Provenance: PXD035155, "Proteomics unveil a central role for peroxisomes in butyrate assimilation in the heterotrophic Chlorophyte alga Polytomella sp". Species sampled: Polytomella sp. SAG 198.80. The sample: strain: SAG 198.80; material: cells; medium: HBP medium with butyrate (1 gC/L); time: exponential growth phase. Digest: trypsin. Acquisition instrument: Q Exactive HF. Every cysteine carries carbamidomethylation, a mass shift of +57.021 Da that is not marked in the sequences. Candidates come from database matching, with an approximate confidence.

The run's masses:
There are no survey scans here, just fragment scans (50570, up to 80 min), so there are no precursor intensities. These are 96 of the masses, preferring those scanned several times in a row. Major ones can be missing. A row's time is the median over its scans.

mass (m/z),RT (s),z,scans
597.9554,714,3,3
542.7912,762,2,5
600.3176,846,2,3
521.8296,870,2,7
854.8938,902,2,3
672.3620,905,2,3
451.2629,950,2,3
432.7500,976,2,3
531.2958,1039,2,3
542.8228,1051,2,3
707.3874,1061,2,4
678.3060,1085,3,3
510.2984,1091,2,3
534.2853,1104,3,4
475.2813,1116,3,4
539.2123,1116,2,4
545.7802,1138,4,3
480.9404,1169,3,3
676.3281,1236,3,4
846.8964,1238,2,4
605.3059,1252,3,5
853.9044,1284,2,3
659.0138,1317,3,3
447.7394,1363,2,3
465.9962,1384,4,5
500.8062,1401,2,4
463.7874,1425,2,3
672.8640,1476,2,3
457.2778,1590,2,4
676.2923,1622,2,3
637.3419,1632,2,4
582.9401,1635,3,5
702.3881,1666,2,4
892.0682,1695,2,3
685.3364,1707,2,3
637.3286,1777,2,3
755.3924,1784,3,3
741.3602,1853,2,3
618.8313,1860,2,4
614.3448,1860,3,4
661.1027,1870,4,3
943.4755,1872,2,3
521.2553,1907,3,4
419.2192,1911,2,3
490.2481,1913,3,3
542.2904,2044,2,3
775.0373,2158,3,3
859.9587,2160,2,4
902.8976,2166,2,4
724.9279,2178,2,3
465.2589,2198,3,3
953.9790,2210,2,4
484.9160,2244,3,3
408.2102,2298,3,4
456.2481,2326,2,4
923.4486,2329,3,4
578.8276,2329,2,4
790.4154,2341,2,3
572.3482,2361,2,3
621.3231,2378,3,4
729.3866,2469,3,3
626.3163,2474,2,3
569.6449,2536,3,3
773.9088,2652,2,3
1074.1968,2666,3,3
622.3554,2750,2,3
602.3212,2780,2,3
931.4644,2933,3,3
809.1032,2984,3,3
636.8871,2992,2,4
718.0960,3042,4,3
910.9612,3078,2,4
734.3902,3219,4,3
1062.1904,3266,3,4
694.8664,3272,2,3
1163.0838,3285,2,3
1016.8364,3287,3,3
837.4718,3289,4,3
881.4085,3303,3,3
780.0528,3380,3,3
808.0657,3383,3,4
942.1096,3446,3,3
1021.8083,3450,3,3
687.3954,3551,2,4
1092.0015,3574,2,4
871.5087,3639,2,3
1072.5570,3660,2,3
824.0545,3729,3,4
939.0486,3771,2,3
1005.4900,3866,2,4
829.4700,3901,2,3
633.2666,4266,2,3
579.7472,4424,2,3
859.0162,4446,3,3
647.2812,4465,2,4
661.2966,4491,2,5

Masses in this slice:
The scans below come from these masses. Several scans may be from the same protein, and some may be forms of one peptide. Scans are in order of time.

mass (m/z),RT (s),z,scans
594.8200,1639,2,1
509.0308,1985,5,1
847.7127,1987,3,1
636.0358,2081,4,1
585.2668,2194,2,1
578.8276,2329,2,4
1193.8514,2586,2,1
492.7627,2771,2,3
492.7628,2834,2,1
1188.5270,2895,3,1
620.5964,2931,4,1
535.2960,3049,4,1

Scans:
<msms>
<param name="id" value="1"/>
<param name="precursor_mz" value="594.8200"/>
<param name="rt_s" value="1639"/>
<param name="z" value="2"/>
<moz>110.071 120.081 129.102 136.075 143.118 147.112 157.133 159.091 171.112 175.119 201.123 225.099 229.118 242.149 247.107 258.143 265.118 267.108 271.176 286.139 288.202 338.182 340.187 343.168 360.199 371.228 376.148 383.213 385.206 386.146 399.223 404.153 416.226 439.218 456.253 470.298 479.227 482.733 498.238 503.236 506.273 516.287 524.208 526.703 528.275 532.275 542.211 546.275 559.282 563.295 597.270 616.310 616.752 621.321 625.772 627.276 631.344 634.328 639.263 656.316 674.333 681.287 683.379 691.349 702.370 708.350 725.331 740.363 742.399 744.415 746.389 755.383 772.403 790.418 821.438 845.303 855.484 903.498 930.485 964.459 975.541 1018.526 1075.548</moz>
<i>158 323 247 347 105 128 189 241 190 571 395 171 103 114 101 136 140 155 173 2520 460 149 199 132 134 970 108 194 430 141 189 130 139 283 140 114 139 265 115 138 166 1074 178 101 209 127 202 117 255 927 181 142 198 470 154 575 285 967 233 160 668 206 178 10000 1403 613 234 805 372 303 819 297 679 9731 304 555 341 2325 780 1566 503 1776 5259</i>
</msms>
Possible sequences:
#1 IGDIVGAGW[+31.9898]IR, probability 90%
Identified fragments:
- a2, 143.118
- imm W, 159.091
- b2, 171.112
- y1, 175.119
- int. DI-CO, 201.123
- int. DI, 229.118
- a3, 258.143
- y2-NH3, 271.176
- b3, 286.139
- y2, 288.202
- a4, 371.228
- int. GDIV, 385.206
- b4, 399.223
- int. GAGW[+31.9898], 404.153
- y3, 506.273
- y4, 563.295
- y5, 634.328
- y6, 691.349
- y7, 790.418
- y8, 903.498
- y9, 1018.526
- y10, 1075.548

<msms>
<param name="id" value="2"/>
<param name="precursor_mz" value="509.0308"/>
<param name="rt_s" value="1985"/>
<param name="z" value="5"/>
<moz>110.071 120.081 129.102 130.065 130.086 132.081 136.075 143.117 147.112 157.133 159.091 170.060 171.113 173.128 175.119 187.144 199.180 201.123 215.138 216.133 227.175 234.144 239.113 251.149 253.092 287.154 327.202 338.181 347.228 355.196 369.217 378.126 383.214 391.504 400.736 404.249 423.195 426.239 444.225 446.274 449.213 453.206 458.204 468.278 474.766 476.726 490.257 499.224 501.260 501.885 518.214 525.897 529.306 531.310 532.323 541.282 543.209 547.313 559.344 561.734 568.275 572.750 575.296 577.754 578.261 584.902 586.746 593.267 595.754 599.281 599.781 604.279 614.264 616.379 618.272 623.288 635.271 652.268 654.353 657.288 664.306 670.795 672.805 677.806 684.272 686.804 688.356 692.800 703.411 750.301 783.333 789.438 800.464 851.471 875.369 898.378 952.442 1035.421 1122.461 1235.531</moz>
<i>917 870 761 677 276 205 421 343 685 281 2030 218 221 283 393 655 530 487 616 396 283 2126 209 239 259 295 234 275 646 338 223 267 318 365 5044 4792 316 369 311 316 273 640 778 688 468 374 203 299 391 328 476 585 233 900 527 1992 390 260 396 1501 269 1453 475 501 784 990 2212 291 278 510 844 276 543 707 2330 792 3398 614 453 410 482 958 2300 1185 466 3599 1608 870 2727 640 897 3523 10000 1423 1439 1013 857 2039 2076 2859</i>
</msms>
Possible sequences:
#1 VTHN[+0.9840]GLCHSDLHMAFDDWGISK, probability 98%
Identified fragments:
- imm H, 110.071
- imm F, 120.081
- y1-H2O, 129.102
- y1-NH3, 130.086
- y1, 147.112
- imm W, 159.091
- a2, 173.128
- b2, 201.123
- y2-H2O, 216.133
- y2, 234.144
- y5-NH3^2, 287.154
- b3, 338.181
- y3, 347.228
- int. FDD, 378.126
- y4, 404.249
- int. HN[+0.9840]GL, 423.195
- int. WGIS, 444.225
- b4, 453.206
- b12^3, 458.204
- b13^3, 501.885
- b10^2, 561.734
- b11^2, 618.272
- b12-H2O^2, 677.806
- b12^2, 686.804
- b10, 1122.461

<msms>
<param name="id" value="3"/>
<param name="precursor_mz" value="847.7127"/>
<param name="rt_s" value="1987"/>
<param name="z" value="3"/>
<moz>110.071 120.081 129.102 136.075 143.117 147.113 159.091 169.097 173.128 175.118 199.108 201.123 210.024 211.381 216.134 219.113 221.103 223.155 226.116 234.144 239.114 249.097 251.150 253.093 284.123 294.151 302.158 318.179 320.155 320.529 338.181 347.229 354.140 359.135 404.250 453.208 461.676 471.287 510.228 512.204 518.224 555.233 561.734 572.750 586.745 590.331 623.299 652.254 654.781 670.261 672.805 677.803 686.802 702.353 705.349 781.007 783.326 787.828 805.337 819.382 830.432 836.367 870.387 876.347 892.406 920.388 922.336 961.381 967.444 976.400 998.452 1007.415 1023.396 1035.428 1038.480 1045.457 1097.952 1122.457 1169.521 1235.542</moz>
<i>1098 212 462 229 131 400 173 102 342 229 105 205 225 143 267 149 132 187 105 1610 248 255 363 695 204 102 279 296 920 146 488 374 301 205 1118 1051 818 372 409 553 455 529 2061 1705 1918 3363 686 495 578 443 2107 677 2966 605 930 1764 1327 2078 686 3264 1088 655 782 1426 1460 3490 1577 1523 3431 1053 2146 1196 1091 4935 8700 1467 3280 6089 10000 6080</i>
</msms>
The same neutral mass as scan 2, at another charge and at about the same time. The peaks in common include scan 2's b4, b10, b10^2, b12^2, y1, y2, y3 and y4.
Possible sequences:
#1 VTHN[+0.9840]GLCHSDLHMAFDDWGISK, probability 98%
Identified fragments:
- imm H, 110.071
- imm F, 120.081
- y1-H2O, 129.102
- y1, 147.113
- imm W, 159.091
- a2, 173.128
- b2, 201.123
- y2-H2O, 216.134
- int. AF, 219.113
- int. TH-H2O, 221.103
- int. LH-CO, 223.155
- y2, 234.144
- int. TH, 239.114
- int. LH, 251.150
- int. HN[+0.9840], 253.093
- b3, 338.181
- y3, 347.229
- int. THN[+0.9840], 354.140
- int. DWG, 359.135
- y4, 404.250
- b4, 453.208
- b5, 510.228
- b10^2, 561.734
- y5, 590.331
- b12-H2O^2, 677.803
- b12^2, 686.802
- y6, 705.349
- y20^3, 781.007
- a8, 892.406
- b8, 920.388
- y8, 967.444
- b17^2, 976.400
- y9, 1038.480
- b19^2, 1097.952
- b10, 1122.457
- y10, 1169.521
- b11, 1235.542

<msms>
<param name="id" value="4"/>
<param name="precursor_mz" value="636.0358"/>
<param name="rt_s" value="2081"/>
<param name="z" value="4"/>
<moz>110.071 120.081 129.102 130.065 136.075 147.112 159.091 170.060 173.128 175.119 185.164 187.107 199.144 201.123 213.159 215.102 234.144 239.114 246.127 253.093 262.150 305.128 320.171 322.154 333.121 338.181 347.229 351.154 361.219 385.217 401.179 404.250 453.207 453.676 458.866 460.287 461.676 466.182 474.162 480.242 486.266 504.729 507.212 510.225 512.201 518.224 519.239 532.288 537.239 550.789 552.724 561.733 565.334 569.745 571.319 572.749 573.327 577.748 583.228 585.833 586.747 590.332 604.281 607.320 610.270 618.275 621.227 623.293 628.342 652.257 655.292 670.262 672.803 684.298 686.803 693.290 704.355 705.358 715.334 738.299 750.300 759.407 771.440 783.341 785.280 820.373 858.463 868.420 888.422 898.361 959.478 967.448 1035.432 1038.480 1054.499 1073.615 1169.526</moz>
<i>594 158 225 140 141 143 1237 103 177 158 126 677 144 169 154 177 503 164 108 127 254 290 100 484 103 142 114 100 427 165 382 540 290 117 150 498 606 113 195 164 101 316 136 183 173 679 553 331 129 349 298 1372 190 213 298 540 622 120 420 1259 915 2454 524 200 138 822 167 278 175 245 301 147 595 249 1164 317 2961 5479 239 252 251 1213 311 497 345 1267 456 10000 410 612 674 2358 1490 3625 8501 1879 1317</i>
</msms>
The same neutral mass as scan 3, in a different charge state, but 2 min later. The peaks in common include that scan's y2, y3, y4, y5, y6, y8, y9 and y10.
Possible sequences:
#1 VTHN[+0.9840]GLCHSDLHMAFDDWGISK, probability 98%
Identified fragments:
- imm H, 110.071
- imm F, 120.081
- y1-H2O, 129.102
- y1, 147.112
- imm W, 159.091
- a2, 173.128
- b2, 201.123
- y2, 234.144
- b3-H2O, 320.171
- b3, 338.181
- y3, 347.229
- y4, 404.250
- b4, 453.207
- int. DDWG, 474.162
- b5, 510.225
- b10-H2O^2, 552.724
- b10^2, 561.733
- y5, 590.332
- b11^2, 618.275
- b12^2, 686.803
- y6, 705.358
- b7, 783.341
- y7, 820.373
- y8, 967.448
- y9, 1038.480
- y10, 1169.526

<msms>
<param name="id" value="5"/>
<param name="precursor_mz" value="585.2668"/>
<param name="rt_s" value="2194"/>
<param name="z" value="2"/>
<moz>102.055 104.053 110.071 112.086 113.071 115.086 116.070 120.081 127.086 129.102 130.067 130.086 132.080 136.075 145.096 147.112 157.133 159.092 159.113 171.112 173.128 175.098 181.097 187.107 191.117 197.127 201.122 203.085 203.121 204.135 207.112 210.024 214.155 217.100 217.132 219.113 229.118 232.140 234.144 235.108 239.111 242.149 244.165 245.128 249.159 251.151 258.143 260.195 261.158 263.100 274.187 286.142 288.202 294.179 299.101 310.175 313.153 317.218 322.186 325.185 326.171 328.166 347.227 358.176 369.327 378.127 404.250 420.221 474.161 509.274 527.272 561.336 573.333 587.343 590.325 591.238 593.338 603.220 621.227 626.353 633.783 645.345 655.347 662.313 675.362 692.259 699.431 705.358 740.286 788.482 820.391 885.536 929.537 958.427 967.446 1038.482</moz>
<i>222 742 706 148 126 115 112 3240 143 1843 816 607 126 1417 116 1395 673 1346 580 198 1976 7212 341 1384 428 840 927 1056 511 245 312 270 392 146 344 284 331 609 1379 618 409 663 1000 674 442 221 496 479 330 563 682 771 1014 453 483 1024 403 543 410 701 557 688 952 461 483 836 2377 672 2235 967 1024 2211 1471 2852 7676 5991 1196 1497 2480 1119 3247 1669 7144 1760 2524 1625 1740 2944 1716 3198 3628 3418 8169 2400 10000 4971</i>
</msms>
Relative to scan 4, the neutral mass is about 1371.60 Da lighter. Shared peaks include scan 4's y2, y3, y4, y5, y6, y7, y8 and y9.
Possible sequences:
#1 MAFDDWGISK, probability 99%
Identified fragments:
- imm M, 104.053
- imm F, 120.081
- y1-H2O, 129.102
- y1-NH3, 130.086
- y1, 147.112
- imm W, 159.092
- b2, 203.085
- y2, 234.144
- int. GIS, 258.143
- y3, 347.227
- int. FDD, 378.127
- y4, 404.250
- int. DDWG, 474.161
- y5, 590.325
- y6, 705.358
- y7, 820.391
- y8, 967.446
- y9, 1038.482

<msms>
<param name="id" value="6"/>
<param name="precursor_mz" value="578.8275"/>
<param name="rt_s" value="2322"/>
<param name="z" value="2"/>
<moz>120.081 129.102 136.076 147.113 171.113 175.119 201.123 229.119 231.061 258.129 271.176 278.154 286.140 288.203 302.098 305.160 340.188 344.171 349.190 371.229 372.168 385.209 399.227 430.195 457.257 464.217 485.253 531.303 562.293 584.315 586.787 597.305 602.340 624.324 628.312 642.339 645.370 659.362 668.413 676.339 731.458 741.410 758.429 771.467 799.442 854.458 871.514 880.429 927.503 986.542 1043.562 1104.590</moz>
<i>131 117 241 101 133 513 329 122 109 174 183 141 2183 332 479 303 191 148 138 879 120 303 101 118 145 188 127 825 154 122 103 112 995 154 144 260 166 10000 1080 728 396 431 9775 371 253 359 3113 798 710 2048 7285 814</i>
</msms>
Against scan 1, the neutral mass is about 31.99 Da lighter. Recurring here: that scan's b2, b3, b4, y1 and y2. Moved by the same mass: that scan's y4 to 531.303, y5 to 602.340, y6 to 659.362, y7 to 758.429, y8 to 871.514.
Possible sequences:
#1 IGDIVGAGWIR, probability 99%
Identified fragments:
- b2, 171.113
- y1, 175.119
- int. DI-CO, 201.123
- int. DI, 229.119
- y2-NH3, 271.176
- b3, 286.140
- y2, 288.203
- a4, 371.229
- int. GAGW, 372.168
- int. GDIV, 385.209
- b4, 399.227
- y3-NH3, 457.257
- y4, 531.303
- y5, 602.340
- y6-NH3, 642.339
- y6, 659.362
- y7-NH3, 741.410
- y7, 758.429
- y8, 871.514
- y9, 986.542
- y10, 1043.562

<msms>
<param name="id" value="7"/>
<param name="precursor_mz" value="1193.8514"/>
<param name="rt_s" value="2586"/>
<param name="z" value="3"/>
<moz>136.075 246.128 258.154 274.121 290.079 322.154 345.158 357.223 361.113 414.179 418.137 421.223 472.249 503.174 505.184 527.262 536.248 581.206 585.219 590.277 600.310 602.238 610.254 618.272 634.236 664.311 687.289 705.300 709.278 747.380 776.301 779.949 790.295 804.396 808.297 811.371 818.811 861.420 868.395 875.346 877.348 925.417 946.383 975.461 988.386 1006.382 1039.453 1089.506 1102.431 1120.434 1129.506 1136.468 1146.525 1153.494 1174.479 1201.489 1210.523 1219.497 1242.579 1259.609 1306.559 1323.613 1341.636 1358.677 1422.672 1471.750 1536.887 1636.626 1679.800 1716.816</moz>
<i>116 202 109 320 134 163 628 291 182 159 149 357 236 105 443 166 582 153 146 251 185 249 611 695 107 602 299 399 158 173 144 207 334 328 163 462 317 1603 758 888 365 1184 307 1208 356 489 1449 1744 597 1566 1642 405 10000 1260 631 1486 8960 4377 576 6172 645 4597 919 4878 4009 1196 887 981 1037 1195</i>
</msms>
Possible sequences:
#1 CLACLSGDENVCEAGYTGSIVLGNNGGFQDVM[+15.9949]R, probability 99%
Identified fragments:
- imm Y, 136.075
- a2, 246.128
- y2-CH4SO, 258.154
- b2, 274.121
- int. CE, 290.079
- y2, 322.154
- b3, 345.158
- y3-CH4SO, 357.223
- int. CEA, 361.113
- int. CEAG, 418.137
- y3, 421.223
- y4-CH4SO, 472.249
- b4, 505.184
- y4, 536.248
- a5, 590.277
- y5-CH4SO, 600.310
- b5, 618.272
- y5, 664.311
- b6-H2O, 687.289
- b6, 705.300
- y6-CH4SO, 747.380
- y7-CH4SO, 804.396
- y6, 811.371
- y8-CH4SO, 861.420
- y7, 868.395
- b8, 877.348
- y8, 925.417
- y9-CH4SO, 975.461
- b9-H2O, 988.386
- b9, 1006.382
- y9, 1039.453
- y10-CH4SO, 1089.506
- b10-H2O, 1102.431
- b10, 1120.434
- y10-NH3, 1136.468
- y11-CH4SO, 1146.525
- y10, 1153.494
- b11-H2O, 1201.489
- y11, 1210.523
- b11, 1219.497
- y12-CH4SO, 1259.609
- y12-NH3, 1306.559
- y12, 1323.613
- y13-CH4SO, 1358.677
- y13, 1422.672
- y14-CH4SO, 1471.750
- b15, 1636.626
- y16, 1679.800

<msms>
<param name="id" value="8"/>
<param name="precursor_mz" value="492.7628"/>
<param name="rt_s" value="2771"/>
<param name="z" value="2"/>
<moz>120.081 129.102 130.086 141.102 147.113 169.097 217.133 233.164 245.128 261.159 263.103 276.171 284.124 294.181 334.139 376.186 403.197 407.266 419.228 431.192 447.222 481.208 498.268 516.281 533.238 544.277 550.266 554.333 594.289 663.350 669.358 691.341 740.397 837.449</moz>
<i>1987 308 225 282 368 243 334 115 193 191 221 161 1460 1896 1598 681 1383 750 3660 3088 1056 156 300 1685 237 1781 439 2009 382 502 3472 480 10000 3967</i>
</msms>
Possible sequences:
#1 FPADFLFK, probability 99%
Identified fragments:
- imm F, 120.081
- y1-H2O, 129.102
- y1-NH3, 130.086
- int. PA-CO, 141.102
- y1, 147.113
- int. PA, 169.097
- a2, 217.133
- int. FL-CO, 233.164
- b2, 245.128
- int. FL, 261.159
- int. DF, 263.103
- y2-H2O, 276.171
- int. PAD, 284.124
- y2, 294.181
- int. ADF, 334.139
- int. DFL, 376.186
- a4, 403.197
- y3, 407.266
- y7^2, 419.228
- b4, 431.192
- int. ADFL, 447.222
- int. PADFL, 544.277
- y4, 554.333
- a6, 663.350
- y5, 669.358
- b6, 691.341
- y6, 740.397
- y7, 837.449

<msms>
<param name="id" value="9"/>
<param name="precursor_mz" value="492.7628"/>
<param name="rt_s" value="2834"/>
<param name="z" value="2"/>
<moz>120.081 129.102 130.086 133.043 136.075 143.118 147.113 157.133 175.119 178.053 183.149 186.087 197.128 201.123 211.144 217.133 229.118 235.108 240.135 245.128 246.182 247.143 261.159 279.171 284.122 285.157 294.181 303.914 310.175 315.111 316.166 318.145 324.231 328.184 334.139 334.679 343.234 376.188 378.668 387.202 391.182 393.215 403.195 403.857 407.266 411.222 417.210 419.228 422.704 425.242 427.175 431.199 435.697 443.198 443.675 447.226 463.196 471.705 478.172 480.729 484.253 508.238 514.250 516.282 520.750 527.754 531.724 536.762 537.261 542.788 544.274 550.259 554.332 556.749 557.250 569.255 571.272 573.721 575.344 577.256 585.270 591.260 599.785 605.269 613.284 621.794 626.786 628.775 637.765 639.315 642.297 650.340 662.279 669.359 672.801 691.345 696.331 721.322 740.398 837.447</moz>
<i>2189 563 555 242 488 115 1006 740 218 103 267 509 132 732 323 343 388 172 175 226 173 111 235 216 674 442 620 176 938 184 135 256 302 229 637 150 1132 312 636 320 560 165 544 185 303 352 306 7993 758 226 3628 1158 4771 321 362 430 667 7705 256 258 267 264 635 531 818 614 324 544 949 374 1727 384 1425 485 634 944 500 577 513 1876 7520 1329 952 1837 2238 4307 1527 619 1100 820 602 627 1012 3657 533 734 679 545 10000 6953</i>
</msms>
The same precursor as scan 8. Shared peaks include scan 8's y1, y2, y3, y4, y5, y6, y7 and y7^2.
Possible sequences:
#1 FPADFLFK, probability 99%
Identified fragments:
- imm F, 120.081
- y1-H2O, 129.102
- y1-NH3, 130.086
- y1, 147.113
- a2, 217.133
- b2, 245.128
- int. PAD, 284.122
- y2, 294.181
- b3, 316.166
- int. ADF, 334.139
- int. DFL, 376.188
- y3, 407.266
- y7^2, 419.228
- int. ADFL, 447.226
- prec-NH3^2, 484.253
- int. PADFL, 544.274
- y4, 554.332
- y5, 669.359
- b6, 691.345
- y6, 740.398
- y7, 837.447

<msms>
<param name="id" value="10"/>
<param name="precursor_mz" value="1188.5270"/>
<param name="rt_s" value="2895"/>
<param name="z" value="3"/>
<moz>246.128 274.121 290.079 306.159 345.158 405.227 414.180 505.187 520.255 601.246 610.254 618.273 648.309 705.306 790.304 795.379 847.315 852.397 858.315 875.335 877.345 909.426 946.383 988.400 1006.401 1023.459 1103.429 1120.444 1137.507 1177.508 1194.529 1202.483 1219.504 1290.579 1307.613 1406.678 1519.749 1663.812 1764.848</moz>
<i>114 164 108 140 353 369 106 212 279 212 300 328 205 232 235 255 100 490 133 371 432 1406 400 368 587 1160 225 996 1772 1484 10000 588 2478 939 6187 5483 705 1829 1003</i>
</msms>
Compared with scan 7, this peptide measures about 15.97 Da lighter. Recurring here: scan 7's b3, b4, b5, b6, b8, b9, b10 and b11. Shifted by that mass: scan 7's y6 to 795.379, y8 to 909.426, y9 to 1023.459, y10 to 1137.507, y11 to 1194.529.
Possible sequences:
#1 CLACLSGDENVCEAGYTGSIVLGNNGGFQDVMR, probability 99%
Identified fragments:
- a2, 246.128
- b2, 274.121
- int. CE, 290.079
- y2, 306.159
- b3, 345.158
- y3, 405.227
- b4, 505.187
- y4, 520.255
- b5, 618.273
- y5, 648.309
- b6, 705.306
- y6, 795.379
- y7, 852.397
- b8, 877.345
- y8, 909.426
- b9-H2O, 988.400
- b9, 1006.401
- y9, 1023.459
- b10, 1120.444
- y10, 1137.507
- y11-NH3, 1177.508
- y11, 1194.529
- b11-NH3, 1202.483
- b11, 1219.504
- y12-NH3, 1290.579
- y12, 1307.613
- y13, 1406.678
- y14, 1519.749
- y16, 1663.812
- y17, 1764.848

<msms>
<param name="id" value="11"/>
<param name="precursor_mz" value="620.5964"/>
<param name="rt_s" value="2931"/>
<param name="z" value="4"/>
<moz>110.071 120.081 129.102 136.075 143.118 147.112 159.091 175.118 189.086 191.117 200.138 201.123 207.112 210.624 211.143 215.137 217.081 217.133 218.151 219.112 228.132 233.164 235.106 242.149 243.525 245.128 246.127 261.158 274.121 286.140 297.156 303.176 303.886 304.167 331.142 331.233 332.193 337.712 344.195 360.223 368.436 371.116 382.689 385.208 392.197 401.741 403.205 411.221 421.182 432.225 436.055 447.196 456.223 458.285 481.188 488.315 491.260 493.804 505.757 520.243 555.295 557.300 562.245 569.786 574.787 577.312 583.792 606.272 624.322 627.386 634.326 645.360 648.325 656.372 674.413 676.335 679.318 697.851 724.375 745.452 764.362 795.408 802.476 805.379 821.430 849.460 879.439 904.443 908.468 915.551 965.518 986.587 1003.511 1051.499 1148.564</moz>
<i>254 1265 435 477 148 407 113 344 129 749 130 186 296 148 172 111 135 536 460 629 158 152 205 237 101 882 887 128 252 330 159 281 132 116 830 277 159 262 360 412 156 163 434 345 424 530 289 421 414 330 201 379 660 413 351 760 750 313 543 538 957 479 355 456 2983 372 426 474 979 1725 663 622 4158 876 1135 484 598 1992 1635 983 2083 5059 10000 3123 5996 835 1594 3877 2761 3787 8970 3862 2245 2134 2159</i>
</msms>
Possible sequences:
#1 FPFVPGHEVVGEVVAIGASVKNVK, probability 99%
Identified fragments:
- imm H, 110.071
- imm F, 120.081
- y1-H2O, 129.102
- y1, 147.112
- a2, 217.133
- int. AIG, 242.149
- b2, 245.128
- int. VGE, 286.140
- y6^2, 337.712
- int. PFV, 344.195
- y3, 360.223
- int. EVVG, 385.208
- b3, 392.197
- y8^2, 401.741
- int. PGHE, 421.182
- b8^2, 456.223
- y9^2, 458.285
- y4, 488.315
- b4, 491.260
- y10^2, 493.804
- b9^2, 505.757
- b10^2, 555.295
- b11-H2O^2, 574.787
- b12^2, 648.325
- y6, 674.413
- b13^2, 697.851
- y7, 745.452
- y8, 802.476
- y9, 915.551
- y10, 986.587

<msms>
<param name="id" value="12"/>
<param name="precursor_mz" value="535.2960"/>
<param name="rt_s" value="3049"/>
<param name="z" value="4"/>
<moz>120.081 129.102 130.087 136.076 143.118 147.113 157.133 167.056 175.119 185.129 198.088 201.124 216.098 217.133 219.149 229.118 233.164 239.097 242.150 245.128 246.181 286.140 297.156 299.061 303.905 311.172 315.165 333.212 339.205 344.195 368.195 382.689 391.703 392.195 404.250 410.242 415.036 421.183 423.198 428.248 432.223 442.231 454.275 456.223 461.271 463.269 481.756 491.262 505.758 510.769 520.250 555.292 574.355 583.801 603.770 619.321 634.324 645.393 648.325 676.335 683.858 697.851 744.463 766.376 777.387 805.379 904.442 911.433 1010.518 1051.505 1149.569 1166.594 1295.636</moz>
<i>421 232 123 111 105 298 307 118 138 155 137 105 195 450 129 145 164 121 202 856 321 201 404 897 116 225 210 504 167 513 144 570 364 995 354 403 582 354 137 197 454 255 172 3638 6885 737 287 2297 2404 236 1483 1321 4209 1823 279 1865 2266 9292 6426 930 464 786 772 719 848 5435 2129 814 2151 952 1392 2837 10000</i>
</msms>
Compared with scan 11, this peptide measures about 341.20 Da lighter. Recurring here: scan 11's b3, b4, b8^2, b9^2, b10^2, b12^2, b13^2 and y1. Shifted by that mass: scan 11's y6 to 333.212 (y3 here), y7 to 404.250 (y4 here), y8 to 461.271 (y5 here), y9 to 574.355 (y6 here), y10 to 645.393 (y7 here).
Possible sequences:
#1 FPFVPGHEVVGEVVAIGASVK, probability 99%
Identified fragments:
- imm F, 120.081
- y1-H2O, 129.102
- y1-NH3, 130.087
- y1, 147.113
- int. AI-CO, 157.133
- int. AI, 185.129
- int. GAS-H2O, 198.088
- int. EV-CO, 201.124
- int. GAS, 216.098
- a2, 217.133
- int. EV, 229.118
- int. AIG, 242.150
- b2, 245.128
- y2, 246.181
- int. VGE, 286.140
- int. GASV, 315.165
- y3, 333.212
- int. PFV, 344.195
- b7^2, 391.703
- b3, 392.195
- y4, 404.250
- int. PGHE, 421.183
- int. GHEV, 423.198
- b8^2, 456.223
- y5, 461.271
- a4, 463.269
- b4, 491.262
- b9^2, 505.758
- int. PGHEV, 520.250
- b10^2, 555.292
- y6, 574.355
- b11^2, 583.801
- int. PGHEVV, 619.321
- y7, 645.393
- b12^2, 648.325
- b13^2, 697.851
- y8, 744.463
- b8, 911.433
- b9, 1010.518
- b11, 1166.594
- b12, 1295.636

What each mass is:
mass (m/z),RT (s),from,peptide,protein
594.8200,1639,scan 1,IGDIVGAGW[+31.9898]IR,Enoyl reductase (ER) domain-containing protein (A0A7S0VAU5)
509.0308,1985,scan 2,VTHN[+0.9840]GLCHSDLHMAFDDWGISK,Enoyl reductase (ER) domain-containing protein (A0A7S0VAU5)
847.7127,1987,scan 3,VTHN[+0.9840]GLCHSDLHMAFDDWGISK,Enoyl reductase (ER) domain-containing protein (A0A7S0VAU5)
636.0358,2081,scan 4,VTHN[+0.9840]GLCHSDLHMAFDDWGISK,Enoyl reductase (ER) domain-containing protein (A0A7S0VAU5)
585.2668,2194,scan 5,MAFDDWGISK,Enoyl reductase (ER) domain-containing protein (A0A7S0VAU5)
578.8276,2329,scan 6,IGDIVGAGWIR,Enoyl reductase (ER) domain-containing protein (A0A7S0VAU5)
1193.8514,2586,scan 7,CLACLSGDENVCEAGYTGSIVLGNNGGFQDVM[+15.9949]R,Enoyl reductase (ER) domain-containing protein (A0A7S0VAU5)
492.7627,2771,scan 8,FPADFLFK,Enoyl reductase (ER) domain-containing protein (A0A7S0VAU5)
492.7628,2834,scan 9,FPADFLFK,Enoyl reductase (ER) domain-containing protein (A0A7S0VAU5)
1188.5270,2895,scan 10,CLACLSGDENVCEAGYTGSIVLGNNGGFQDVMR,Enoyl reductase (ER) domain-containing protein (A0A7S0VAU5)
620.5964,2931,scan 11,FPFVPGHEVVGEVVAIGASVKNVK,Enoyl reductase (ER) domain-containing protein (A0A7S0VAU5)
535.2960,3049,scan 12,FPFVPGHEVVGEVVAIGASVK,Enoyl reductase (ER) domain-containing protein (A0A7S0VAU5)

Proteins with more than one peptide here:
- Scans 1, 2, 3, 4, 5, 6, 7, 8, 9, 10, 11 and 12: 7 peptides of Enoyl reductase (ER) domain-containing protein (PPAR00522_LOCUS15430, A0A7S0VAU5, Polytomella parva). These scans cover residues 115-171 and 177-217 of its 425 residues.